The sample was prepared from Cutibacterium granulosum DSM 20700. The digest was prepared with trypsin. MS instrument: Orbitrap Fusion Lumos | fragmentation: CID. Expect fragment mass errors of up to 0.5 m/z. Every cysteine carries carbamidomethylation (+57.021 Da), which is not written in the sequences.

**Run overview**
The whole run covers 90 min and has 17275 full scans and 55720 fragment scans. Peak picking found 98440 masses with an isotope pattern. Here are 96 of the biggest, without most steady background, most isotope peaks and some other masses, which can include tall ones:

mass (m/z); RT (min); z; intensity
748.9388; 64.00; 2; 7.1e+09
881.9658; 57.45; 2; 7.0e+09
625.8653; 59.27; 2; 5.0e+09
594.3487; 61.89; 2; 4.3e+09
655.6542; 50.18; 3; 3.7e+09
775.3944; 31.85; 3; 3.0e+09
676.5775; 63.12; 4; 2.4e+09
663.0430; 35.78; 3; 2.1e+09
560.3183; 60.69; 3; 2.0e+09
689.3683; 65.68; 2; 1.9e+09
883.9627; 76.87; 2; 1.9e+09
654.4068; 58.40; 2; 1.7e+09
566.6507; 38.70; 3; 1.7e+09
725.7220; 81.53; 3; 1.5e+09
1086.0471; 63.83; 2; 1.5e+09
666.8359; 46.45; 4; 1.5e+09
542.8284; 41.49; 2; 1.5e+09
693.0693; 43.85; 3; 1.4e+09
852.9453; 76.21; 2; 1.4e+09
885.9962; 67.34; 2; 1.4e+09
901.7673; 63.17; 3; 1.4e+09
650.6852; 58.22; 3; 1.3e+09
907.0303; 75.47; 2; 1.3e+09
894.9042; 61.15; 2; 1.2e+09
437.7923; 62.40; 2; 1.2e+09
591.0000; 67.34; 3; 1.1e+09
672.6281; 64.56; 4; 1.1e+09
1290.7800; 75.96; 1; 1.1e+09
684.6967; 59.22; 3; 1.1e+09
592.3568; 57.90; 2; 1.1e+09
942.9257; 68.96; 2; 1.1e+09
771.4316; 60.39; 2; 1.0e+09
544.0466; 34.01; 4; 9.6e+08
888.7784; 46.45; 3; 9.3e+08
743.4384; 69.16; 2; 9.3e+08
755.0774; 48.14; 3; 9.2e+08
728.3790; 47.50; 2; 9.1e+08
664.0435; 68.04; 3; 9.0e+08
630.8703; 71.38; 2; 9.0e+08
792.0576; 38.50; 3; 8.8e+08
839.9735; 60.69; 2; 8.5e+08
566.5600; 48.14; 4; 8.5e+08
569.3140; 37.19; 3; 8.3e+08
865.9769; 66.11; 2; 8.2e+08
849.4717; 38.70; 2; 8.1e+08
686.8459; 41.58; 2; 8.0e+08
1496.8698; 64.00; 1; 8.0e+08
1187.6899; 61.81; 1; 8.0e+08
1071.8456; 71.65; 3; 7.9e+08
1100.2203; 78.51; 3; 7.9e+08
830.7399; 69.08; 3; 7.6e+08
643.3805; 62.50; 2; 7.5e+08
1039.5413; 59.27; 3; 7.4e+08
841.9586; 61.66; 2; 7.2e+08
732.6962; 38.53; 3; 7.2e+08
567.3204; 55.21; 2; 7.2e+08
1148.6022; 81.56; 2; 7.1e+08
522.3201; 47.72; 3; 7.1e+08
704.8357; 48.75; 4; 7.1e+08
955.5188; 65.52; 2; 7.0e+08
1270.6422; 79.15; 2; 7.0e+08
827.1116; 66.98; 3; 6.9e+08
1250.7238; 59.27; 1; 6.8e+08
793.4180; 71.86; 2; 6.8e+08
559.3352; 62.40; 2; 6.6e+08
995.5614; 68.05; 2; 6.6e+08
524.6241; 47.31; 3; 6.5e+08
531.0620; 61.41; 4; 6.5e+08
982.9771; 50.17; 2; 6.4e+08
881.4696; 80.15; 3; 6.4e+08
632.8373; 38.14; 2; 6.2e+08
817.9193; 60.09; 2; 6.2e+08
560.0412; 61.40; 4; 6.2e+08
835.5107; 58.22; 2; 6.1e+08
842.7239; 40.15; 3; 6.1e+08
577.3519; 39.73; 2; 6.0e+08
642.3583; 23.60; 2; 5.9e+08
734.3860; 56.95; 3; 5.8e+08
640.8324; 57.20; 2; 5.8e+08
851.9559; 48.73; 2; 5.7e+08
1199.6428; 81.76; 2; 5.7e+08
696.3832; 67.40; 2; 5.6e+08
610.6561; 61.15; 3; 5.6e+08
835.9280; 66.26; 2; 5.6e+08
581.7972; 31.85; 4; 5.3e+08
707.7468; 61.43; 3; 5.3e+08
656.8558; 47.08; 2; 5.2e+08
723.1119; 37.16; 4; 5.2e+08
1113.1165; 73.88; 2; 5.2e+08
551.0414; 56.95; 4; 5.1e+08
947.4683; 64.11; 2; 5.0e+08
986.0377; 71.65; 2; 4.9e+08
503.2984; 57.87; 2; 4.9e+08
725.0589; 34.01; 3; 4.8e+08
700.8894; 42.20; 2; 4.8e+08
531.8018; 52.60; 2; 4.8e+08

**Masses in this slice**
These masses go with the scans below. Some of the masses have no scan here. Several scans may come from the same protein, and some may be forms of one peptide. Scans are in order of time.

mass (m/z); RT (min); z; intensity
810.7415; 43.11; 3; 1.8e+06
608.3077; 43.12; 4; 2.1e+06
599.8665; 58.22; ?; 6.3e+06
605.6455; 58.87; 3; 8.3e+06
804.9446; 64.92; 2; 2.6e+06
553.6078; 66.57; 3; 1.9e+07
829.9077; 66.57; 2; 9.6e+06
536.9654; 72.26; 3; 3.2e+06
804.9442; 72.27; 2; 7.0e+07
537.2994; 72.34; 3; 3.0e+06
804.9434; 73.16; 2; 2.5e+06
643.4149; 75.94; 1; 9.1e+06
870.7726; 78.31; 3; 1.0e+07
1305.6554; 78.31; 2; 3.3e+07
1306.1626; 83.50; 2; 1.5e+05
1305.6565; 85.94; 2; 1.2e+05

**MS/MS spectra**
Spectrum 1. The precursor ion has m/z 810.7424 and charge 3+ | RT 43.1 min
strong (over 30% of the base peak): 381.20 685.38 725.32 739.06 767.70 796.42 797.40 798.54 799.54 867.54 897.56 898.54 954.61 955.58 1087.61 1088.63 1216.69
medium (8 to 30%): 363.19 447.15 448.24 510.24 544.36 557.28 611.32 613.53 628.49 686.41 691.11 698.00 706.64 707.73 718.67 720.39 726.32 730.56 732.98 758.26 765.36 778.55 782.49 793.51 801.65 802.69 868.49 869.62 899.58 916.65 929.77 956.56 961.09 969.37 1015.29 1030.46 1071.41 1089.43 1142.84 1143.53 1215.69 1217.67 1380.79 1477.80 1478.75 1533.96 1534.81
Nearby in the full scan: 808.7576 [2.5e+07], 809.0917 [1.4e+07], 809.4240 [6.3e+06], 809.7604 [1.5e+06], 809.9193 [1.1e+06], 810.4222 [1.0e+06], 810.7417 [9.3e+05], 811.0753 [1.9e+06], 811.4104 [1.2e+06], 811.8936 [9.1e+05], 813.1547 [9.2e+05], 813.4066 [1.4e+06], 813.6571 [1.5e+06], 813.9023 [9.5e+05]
Candidate peptides:
1. RSAELAGIVGPYEGYAANTEPHK, very high, 99%
Ion assignments:
m/z 381.20: y3
m/z 510.24: y4
m/z 611.32: y5
m/z 725.32: y6
m/z 796.42: y7
m/z 867.54: y8
m/z 1030.46: y9
m/z 1087.61: y10
m/z 544.36: y10^2+
m/z 1216.69: y11
m/z 739.06: y13^2+
m/z 767.70: y14^2+
m/z 557.28: b5
m/z 628.49: b6
m/z 685.38: b7
m/z 798.54: b8
m/z 897.56: b9
m/z 954.61: b10
m/z 782.49: b15^2+
m/z 961.09: b19^2+
m/z 1142.84: b22^2+
m/z 363.19: y3-H2O or y6^2+
m/z 686.41: b7 isotope
m/z 726.32: y6 isotope
m/z 868.49: y8 isotope
m/z 898.54: b9 isotope
m/z 955.58: b10 isotope
m/z 1088.63: y10 isotope
m/z 1217.67: y11 isotope

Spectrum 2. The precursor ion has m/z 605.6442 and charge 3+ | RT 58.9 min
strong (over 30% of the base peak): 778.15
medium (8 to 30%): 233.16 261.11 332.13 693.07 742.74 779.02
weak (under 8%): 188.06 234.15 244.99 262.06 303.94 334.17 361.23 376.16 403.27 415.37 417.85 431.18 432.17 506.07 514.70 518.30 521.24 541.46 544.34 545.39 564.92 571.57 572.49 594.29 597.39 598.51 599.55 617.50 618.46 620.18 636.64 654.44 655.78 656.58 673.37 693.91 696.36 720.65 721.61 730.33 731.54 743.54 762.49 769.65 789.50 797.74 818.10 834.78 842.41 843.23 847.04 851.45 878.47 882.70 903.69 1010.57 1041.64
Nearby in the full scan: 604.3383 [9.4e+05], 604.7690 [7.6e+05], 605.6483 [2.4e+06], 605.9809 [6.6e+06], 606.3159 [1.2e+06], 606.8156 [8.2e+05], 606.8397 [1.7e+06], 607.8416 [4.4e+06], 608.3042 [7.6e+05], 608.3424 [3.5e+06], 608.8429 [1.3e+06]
Candidate peptides:
1. FLDEDVFDIDKFRR, high, 95%
Ion assignments:
m/z 417.85: y6^2+
m/z 598.51: y9^2+
m/z 655.78: y10^2+
m/z 720.65: y11^2+
m/z 778.15: y12^2+
m/z 261.11: b2
m/z 376.16: b3
m/z 742.74: b12^2+
m/z 233.16: a2

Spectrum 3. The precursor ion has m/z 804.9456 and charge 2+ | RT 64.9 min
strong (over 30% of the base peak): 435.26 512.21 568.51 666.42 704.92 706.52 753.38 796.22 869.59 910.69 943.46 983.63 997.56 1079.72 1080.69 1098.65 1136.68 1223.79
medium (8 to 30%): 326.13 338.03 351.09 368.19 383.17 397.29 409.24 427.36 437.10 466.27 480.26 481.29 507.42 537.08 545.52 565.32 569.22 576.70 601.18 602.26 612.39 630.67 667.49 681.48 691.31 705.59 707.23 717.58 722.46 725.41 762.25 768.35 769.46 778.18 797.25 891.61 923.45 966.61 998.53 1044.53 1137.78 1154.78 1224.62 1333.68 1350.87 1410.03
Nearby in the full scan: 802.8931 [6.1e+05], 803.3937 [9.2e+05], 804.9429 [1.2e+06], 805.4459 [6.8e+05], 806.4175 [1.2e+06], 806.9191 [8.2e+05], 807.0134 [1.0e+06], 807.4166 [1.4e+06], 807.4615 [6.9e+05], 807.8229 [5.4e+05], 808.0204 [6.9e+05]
Candidate peptides:
1. ALAAAITSLMTGVAYR, very high, 99%
Ion assignments:
m/z 338.03: y2
m/z 409.24: y3
m/z 565.32: y5
m/z 666.42: y6
m/z 910.69: y8
m/z 997.56: y9
m/z 1098.65: y10
m/z 769.46: y15^2+
m/z 612.39: b7
m/z 943.46: b10
m/z 1044.53: b11
m/z 681.48: b8-H2O
m/z 796.22: prec-H2O^2+
m/z 667.49: y6 isotope
m/z 998.53: y9 isotope

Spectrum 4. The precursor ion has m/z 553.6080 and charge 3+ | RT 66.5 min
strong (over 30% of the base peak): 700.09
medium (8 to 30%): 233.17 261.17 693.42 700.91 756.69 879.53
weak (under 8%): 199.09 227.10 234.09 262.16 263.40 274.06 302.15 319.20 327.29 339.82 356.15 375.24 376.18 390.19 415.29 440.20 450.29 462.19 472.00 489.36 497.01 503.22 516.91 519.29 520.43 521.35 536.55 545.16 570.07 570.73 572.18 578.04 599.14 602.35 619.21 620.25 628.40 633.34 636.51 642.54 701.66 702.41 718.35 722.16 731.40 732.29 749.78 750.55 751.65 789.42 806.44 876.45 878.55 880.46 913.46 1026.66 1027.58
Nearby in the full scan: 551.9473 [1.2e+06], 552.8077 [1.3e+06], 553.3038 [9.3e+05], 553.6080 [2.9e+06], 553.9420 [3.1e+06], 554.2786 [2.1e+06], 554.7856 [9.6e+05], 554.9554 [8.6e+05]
Against scan 2, the neutral mass is about 156.11 Da lighter. Shared peaks include scan 2's b2 and b3. Moved by the same mass, divided by the ion's charge: scan 2's y9^2+ to 520.43 (y8^2+ here), y10^2+ to 578.04 (y9^2+ here), y11^2+ to 642.54 (y10^2+ here), y12^2+ to 700.09 (y11^2+ here).
Candidate peptides:
1. FLDEDVFDIDKFR, very high, 99%
Ion assignments:
m/z 520.43: y8^2+
m/z 578.04: y9^2+
m/z 642.54: y10^2+
m/z 700.09: y11^2+
m/z 756.69: y12^2+
m/z 261.17: b2
m/z 376.18: b3
m/z 633.34: y10-H2O^2+
m/z 233.17: a2

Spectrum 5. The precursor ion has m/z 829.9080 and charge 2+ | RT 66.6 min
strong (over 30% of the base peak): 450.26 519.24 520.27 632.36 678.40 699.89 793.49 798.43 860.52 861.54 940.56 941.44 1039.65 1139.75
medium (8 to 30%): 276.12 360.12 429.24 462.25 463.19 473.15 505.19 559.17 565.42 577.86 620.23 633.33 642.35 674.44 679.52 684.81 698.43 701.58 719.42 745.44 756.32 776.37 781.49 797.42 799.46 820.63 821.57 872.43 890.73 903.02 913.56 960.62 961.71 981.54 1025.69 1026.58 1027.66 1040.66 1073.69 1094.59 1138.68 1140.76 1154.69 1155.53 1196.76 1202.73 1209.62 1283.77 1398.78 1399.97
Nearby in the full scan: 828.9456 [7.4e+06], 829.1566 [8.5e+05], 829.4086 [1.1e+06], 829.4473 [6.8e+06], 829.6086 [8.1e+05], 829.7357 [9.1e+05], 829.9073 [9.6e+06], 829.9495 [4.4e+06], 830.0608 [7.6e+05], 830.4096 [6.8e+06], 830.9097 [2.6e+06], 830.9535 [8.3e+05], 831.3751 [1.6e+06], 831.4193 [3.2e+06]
The same neutral mass as scan 4, at another charge and at about the same time. The peaks in common include that scan's y9^2+, y10^2+ and y11^2+.
Candidate peptides:
1. FLDEDVFDIDKFR, very high, 99%
Ion assignments:
m/z 450.26: y3
m/z 565.42: y4
m/z 678.40: y5
m/z 793.49: y6
m/z 940.56: y7
m/z 1039.65: y8
m/z 1154.69: y9
m/z 577.86: y9^2+
m/z 1283.77: y10
m/z 642.35: y10^2+
m/z 1398.78: y11
m/z 699.89: y11^2+
m/z 505.19: b4
m/z 620.23: b5
m/z 719.42: b6
m/z 981.54: b8
m/z 1094.59: b9
m/z 1209.62: b10
m/z 679.52: y5 isotope
m/z 941.44: y7 isotope
m/z 1040.66: y8 isotope
m/z 1155.53: y9 isotope
m/z 1399.97: y11 isotope

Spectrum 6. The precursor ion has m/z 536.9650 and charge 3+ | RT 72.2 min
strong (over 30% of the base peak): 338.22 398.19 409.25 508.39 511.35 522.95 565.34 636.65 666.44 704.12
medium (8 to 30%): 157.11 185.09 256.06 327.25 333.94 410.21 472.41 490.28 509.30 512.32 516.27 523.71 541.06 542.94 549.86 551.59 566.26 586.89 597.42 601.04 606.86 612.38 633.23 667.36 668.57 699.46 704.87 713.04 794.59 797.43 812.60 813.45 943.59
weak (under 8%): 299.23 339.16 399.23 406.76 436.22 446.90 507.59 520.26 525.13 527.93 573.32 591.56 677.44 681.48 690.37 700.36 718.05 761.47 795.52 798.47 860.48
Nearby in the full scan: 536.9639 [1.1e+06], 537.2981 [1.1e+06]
The same neutral mass as scan 3, at another charge, but 7 min later. The peaks in common include that scan's b7, b10, y2, y3, y5 and y6.
Candidate peptides:
1. ALAAAITSLMTGVAYR, very high, 99%
Ion assignments:
m/z 338.22: y2
m/z 409.25: y3
m/z 508.39: y4
m/z 565.34: y5
m/z 666.44: y6
m/z 333.94: y6^2+
m/z 797.43: y7
m/z 549.86: y10^2+
m/z 677.44: y13^2+
m/z 713.04: y14^2+
m/z 185.09: b2
m/z 327.25: b4
m/z 398.19: b5
m/z 511.35: b6
m/z 612.38: b7
m/z 699.46: b8
m/z 812.60: b9
m/z 406.76: b9^2+
m/z 943.59: b10
m/z 472.41: b10^2+
m/z 522.95: b11^2+
m/z 551.59: b12^2+
m/z 601.04: b13^2+
m/z 636.65: b14^2+
m/z 718.05: b15^2+
m/z 446.90: y8-H2O^2+
m/z 597.42: y11-H2O^2+
m/z 681.48: b8-H2O
m/z 299.23: a4
m/z 157.11: y1-H2O or a2
m/z 490.28: y4-H2O or y9-H2O^2+
m/z 410.21: y3 isotope
m/z 509.30: y4 isotope
m/z 512.32: b6 isotope
m/z 566.26: y5 isotope
m/z 667.36: y6 isotope
m/z 700.36: b8 isotope
m/z 798.47: y7 isotope
m/z 813.45: b9 isotope

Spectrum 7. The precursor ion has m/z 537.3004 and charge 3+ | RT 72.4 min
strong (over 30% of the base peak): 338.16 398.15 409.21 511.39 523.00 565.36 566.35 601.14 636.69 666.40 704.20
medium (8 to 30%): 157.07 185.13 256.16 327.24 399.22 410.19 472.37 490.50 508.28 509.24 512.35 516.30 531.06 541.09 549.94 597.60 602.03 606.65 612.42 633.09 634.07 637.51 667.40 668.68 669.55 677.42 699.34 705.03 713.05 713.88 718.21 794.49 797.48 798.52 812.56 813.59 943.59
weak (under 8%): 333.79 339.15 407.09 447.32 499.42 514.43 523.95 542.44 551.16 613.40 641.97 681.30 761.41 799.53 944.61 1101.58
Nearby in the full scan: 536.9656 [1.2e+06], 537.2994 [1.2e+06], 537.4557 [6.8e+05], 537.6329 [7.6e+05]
Candidate peptides:
1. ALAAAITSLMTGVAYR with an M+1 precursor, very high, 99%
Ion assignments:
m/z 338.16: y2
m/z 409.21: y3
m/z 508.28: y4
m/z 565.36: y5
m/z 666.40: y6
m/z 333.79: y6^2+
m/z 797.48: y7
m/z 499.42: y9^2+
m/z 549.94: y10^2+
m/z 606.65: y11^2+
m/z 641.97: y12^2+
m/z 677.42: y13^2+
m/z 713.05: y14^2+
m/z 185.13: b2
m/z 256.16: b3
m/z 327.24: b4
m/z 511.39: b6
m/z 612.42: b7
m/z 699.34: b8
m/z 812.56: b9
m/z 943.59: b10
m/z 472.37: b10^2+
m/z 523.00: b11^2+
m/z 1101.58: b12
m/z 601.14: b13^2+
m/z 636.69: b14^2+
m/z 718.21: b15^2+
m/z 794.49: b9-H2O
m/z 542.44: b12-H2O^2+
m/z 157.07: y1-H2O or a2
m/z 398.15: b5 or b9-H2O^2+
m/z 531.06: prec-H2O^3+
m/z 410.19: y3 isotope
m/z 512.35: b6 isotope
m/z 566.35: y5 isotope
m/z 613.40: b7 isotope
m/z 667.40: y6 isotope
m/z 798.52: y7 isotope
m/z 813.59: b9 isotope
m/z 944.61: b10 isotope

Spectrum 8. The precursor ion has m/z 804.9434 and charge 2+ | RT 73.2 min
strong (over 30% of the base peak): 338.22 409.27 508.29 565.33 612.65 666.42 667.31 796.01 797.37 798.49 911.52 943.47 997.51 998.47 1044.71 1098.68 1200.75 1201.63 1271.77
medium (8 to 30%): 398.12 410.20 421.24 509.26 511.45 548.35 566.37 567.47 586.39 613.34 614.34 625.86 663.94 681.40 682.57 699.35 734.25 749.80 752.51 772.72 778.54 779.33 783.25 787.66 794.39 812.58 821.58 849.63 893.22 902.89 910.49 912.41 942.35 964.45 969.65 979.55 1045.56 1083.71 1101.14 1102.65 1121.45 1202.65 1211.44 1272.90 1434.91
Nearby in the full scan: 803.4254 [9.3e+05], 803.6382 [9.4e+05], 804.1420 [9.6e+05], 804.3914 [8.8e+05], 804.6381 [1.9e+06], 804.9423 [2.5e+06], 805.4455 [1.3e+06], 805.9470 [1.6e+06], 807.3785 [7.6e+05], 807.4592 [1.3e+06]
Same neutral mass as scan 6, at another charge. Shared peaks include that scan's b9, b10, y2, y3, y4, y5, y6 and y7.
Candidate peptides:
1. ALAAAITSLMTGVAYR, very high, 99%
Ion assignments:
m/z 338.22: y2
m/z 409.27: y3
m/z 508.29: y4
m/z 565.33: y5
m/z 666.42: y6
m/z 797.37: y7
m/z 910.49: y8
m/z 997.51: y9
m/z 1098.68: y10
m/z 511.45: b6
m/z 699.35: b8
m/z 812.58: b9
m/z 943.47: b10
m/z 1044.71: b11
m/z 1200.75: b13
m/z 1271.77: b14
m/z 1434.91: b15
m/z 548.35: y5-NH3
m/z 979.55: y9-H2O
m/z 681.40: b8-H2O
m/z 1083.71: b12-H2O
m/z 796.01: prec-H2O^2+
m/z 410.20: y3 isotope
m/z 509.26: y4 isotope
m/z 566.37: y5 isotope
m/z 682.57: b8-H2O isotope
m/z 1045.56: b11 isotope
m/z 1272.90: b14 isotope

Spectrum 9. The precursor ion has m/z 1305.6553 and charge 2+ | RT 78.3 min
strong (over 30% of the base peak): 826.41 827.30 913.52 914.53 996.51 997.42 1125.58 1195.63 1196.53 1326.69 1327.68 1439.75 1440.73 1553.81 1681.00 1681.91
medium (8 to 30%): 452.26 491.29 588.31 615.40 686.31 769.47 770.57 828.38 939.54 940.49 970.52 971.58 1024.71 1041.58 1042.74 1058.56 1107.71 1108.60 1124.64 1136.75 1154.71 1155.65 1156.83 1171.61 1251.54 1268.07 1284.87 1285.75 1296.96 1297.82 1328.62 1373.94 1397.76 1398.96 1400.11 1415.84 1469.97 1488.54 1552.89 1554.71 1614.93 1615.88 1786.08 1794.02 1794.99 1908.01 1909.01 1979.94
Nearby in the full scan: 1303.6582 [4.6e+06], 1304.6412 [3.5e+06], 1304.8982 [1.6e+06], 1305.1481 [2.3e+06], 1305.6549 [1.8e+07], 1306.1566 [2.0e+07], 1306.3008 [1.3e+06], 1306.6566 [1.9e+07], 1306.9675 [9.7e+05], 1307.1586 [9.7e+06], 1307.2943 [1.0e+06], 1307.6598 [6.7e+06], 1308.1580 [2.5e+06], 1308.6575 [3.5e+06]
Candidate peptides:
1. QLGIGYANLGALLMAQGLGYDSDGGR, very high, 99%
Ion assignments:
m/z 491.29: y5
m/z 769.47: y7
m/z 826.41: y8
m/z 939.54: y9
m/z 996.51: y10
m/z 1124.64: y11
m/z 1195.63: y12
m/z 1326.69: y13
m/z 1439.75: y14
m/z 1552.89: y15
m/z 1681.00: y17
m/z 1794.02: y18
m/z 1908.01: y19
m/z 1156.83: y23^2+
m/z 1058.56: b11
m/z 1171.61: b12
m/z 1284.87: b13
m/z 1415.84: b14
m/z 1614.93: b16
m/z 588.31: y6-H2O
m/z 452.26: b5-NH3
m/z 615.40: b6-NH3
m/z 686.31: b7-NH3
m/z 913.52: b9-NH3
m/z 970.52: b10-NH3
m/z 1041.58: b11-NH3
m/z 1154.71: b12-NH3
m/z 1469.97: b15-NH3
m/z 1296.96: prec-H2O^2+
m/z 827.30: y8 isotope
m/z 914.53: b9-NH3 isotope
m/z 997.42: y10 isotope
m/z 1042.74: b11-NH3 isotope
m/z 1155.65: b12-NH3 isotope
m/z 1196.53: y12 isotope
m/z 1285.75: b13 isotope
m/z 1327.68: y13 isotope
m/z 1440.73: y14 isotope
m/z 1615.88: b16 isotope
m/z 1681.91: y17 isotope
m/z 1794.99: y18 isotope
m/z 1909.01: y19 isotope

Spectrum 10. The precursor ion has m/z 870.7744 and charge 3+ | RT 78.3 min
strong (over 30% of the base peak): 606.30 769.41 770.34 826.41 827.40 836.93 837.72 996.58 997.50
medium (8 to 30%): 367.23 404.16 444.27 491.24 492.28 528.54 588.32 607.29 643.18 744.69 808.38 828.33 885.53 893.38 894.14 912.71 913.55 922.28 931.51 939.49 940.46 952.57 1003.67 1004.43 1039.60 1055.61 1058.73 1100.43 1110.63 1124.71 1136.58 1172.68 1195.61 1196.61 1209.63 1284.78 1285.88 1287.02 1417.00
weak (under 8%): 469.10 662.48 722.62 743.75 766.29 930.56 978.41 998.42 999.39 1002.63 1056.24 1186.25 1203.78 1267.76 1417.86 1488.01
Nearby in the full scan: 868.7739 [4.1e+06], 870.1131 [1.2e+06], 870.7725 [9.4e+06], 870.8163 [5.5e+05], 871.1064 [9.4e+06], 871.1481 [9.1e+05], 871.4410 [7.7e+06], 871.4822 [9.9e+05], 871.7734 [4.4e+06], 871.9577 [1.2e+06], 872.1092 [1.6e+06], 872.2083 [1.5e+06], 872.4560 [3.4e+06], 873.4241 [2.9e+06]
The same neutral mass as scan 9, in a different charge state and at about the same time. The peaks in common include that scan's b13, y5, y7, y8, y9, y10, y11 and y12.
Candidate peptides:
1. QLGIGYANLGALLMAQGLGYDSDGGR, very high, 99%
Ion assignments:
m/z 404.16: y4
m/z 491.24: y5
m/z 606.30: y6
m/z 769.41: y7
m/z 826.41: y8
m/z 939.49: y9
m/z 996.58: y10
m/z 1124.71: y11
m/z 1195.61: y12
m/z 1100.43: y22^2+
m/z 930.56: b9
m/z 1058.73: b11
m/z 1284.78: b13
m/z 643.18: b13^2+
m/z 836.93: b17^2+
m/z 893.38: b18^2+
m/z 588.32: y6-H2O
m/z 978.41: y10-H2O
m/z 913.55: b9-NH3
m/z 1267.76: b13-NH3
m/z 912.71: b19-H2O^2+
m/z 1209.63: b25-H2O^2+
m/z 808.38: y8-H2O or b16^2+
m/z 492.28: y5 isotope
m/z 607.29: y6 isotope
m/z 827.40: y8 isotope
m/z 940.46: y9 isotope
m/z 997.50: y10 isotope

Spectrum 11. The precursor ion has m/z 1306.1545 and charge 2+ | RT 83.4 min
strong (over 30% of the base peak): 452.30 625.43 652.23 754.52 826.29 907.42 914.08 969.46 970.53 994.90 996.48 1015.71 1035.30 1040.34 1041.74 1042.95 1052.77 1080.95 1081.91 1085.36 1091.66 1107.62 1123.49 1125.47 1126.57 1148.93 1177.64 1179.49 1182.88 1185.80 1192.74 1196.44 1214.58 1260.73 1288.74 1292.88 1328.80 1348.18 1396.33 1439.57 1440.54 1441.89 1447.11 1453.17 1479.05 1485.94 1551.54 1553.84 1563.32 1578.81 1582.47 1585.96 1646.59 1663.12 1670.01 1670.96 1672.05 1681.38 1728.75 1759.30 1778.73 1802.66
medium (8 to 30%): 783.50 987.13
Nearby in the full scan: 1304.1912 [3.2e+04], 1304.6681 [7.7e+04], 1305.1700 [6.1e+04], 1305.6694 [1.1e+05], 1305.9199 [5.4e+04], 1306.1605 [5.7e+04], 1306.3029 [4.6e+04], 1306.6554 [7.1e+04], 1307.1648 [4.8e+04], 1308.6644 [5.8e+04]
Candidate peptides:
1. QLGIGYANLGALLMAQ[Deamidated]GLGYDSDGGR, high, 90%
Ion assignments:
m/z 826.29: y8
m/z 996.48: y10
m/z 1125.47: y11
m/z 1196.44: y12
m/z 1440.54: y14
m/z 1553.84: y15
m/z 1185.80: y24^2+
m/z 987.13: b10
m/z 969.46: b10-H2O
m/z 1126.57: y11 isotope

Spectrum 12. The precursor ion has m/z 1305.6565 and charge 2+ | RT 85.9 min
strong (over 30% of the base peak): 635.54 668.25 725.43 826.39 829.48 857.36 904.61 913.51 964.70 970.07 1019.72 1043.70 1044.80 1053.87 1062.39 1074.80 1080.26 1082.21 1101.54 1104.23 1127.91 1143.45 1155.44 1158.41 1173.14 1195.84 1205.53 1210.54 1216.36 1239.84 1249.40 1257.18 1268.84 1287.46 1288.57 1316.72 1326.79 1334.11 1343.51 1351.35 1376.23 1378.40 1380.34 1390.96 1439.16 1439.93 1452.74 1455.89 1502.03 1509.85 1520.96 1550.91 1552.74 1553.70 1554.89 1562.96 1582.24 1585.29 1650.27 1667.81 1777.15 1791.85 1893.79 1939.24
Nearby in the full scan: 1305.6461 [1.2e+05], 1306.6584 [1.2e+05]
Same precursor as scan 9, but 8 min later. Shared peaks include that scan's y8, y13 and y15.
Candidate peptides:
1. QLGIGYANLGALLMAQGLGYDSDGGR, low, 60%
Ion assignments:
m/z 826.39: y8
m/z 1326.79: y13
m/z 1552.74: y15
m/z 913.51: b9-NH3

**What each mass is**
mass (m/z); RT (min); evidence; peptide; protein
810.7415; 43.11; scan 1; RSAELAGIVGPYEGYAANTEPHK; Vitamin B12-dependent ribonucleotide reductase (U1FF72)
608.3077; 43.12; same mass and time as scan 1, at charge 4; RSAELAGIVGPYEGYAANTEPHK; Vitamin B12-dependent ribonucleotide reductase (U1FF72)
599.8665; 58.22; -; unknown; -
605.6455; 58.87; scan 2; FLDEDVFDIDKFRR; Vitamin B12-dependent ribonucleotide reductase (U1FF72)
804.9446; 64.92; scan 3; ALAAAITSLMTGVAYR; Vitamin B12-dependent ribonucleotide reductase (U1FF72)
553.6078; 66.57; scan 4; FLDEDVFDIDKFR; Vitamin B12-dependent ribonucleotide reductase (U1FF72)
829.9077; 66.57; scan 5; FLDEDVFDIDKFR; Vitamin B12-dependent ribonucleotide reductase (U1FF72)
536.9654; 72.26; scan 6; ALAAAITSLMTGVAYR; Vitamin B12-dependent ribonucleotide reductase (U1FF72)
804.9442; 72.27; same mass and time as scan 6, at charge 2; ALAAAITSLMTGVAYR; Vitamin B12-dependent ribonucleotide reductase (U1FF72)
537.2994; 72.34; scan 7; ALAAAITSLMTGVAYR with an M+1 precursor; Vitamin B12-dependent ribonucleotide reductase (U1FF72)
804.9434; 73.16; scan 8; ALAAAITSLMTGVAYR; Vitamin B12-dependent ribonucleotide reductase (U1FF72)
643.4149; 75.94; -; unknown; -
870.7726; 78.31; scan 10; QLGIGYANLGALLMAQGLGYDSDGGR; Vitamin B12-dependent ribonucleotide reductase (U1FF72)
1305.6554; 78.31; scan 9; QLGIGYANLGALLMAQGLGYDSDGGR; Vitamin B12-dependent ribonucleotide reductase (U1FF72)
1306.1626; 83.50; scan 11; QLGIGYANLGALLMAQ[Deamidated]GLGYDSDGGR; Vitamin B12-dependent ribonucleotide reductase (U1FF72)
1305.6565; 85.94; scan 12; QLGIGYANLGALLMAQGLGYDSDGGR (uncertain); Vitamin B12-dependent ribonucleotide reductase (U1FF72), if the peptide is right

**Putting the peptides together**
- Scans 1, 2, 3, 4, 5, 6, 7, 8, 9, 10 and 11: 5 peptides of Vitamin B12-dependent ribonucleotide reductase (H641_01046, U1FF72). These scans cover residues 382-395 and 427-491 of its 950 residues. Scan 12 may belong here too.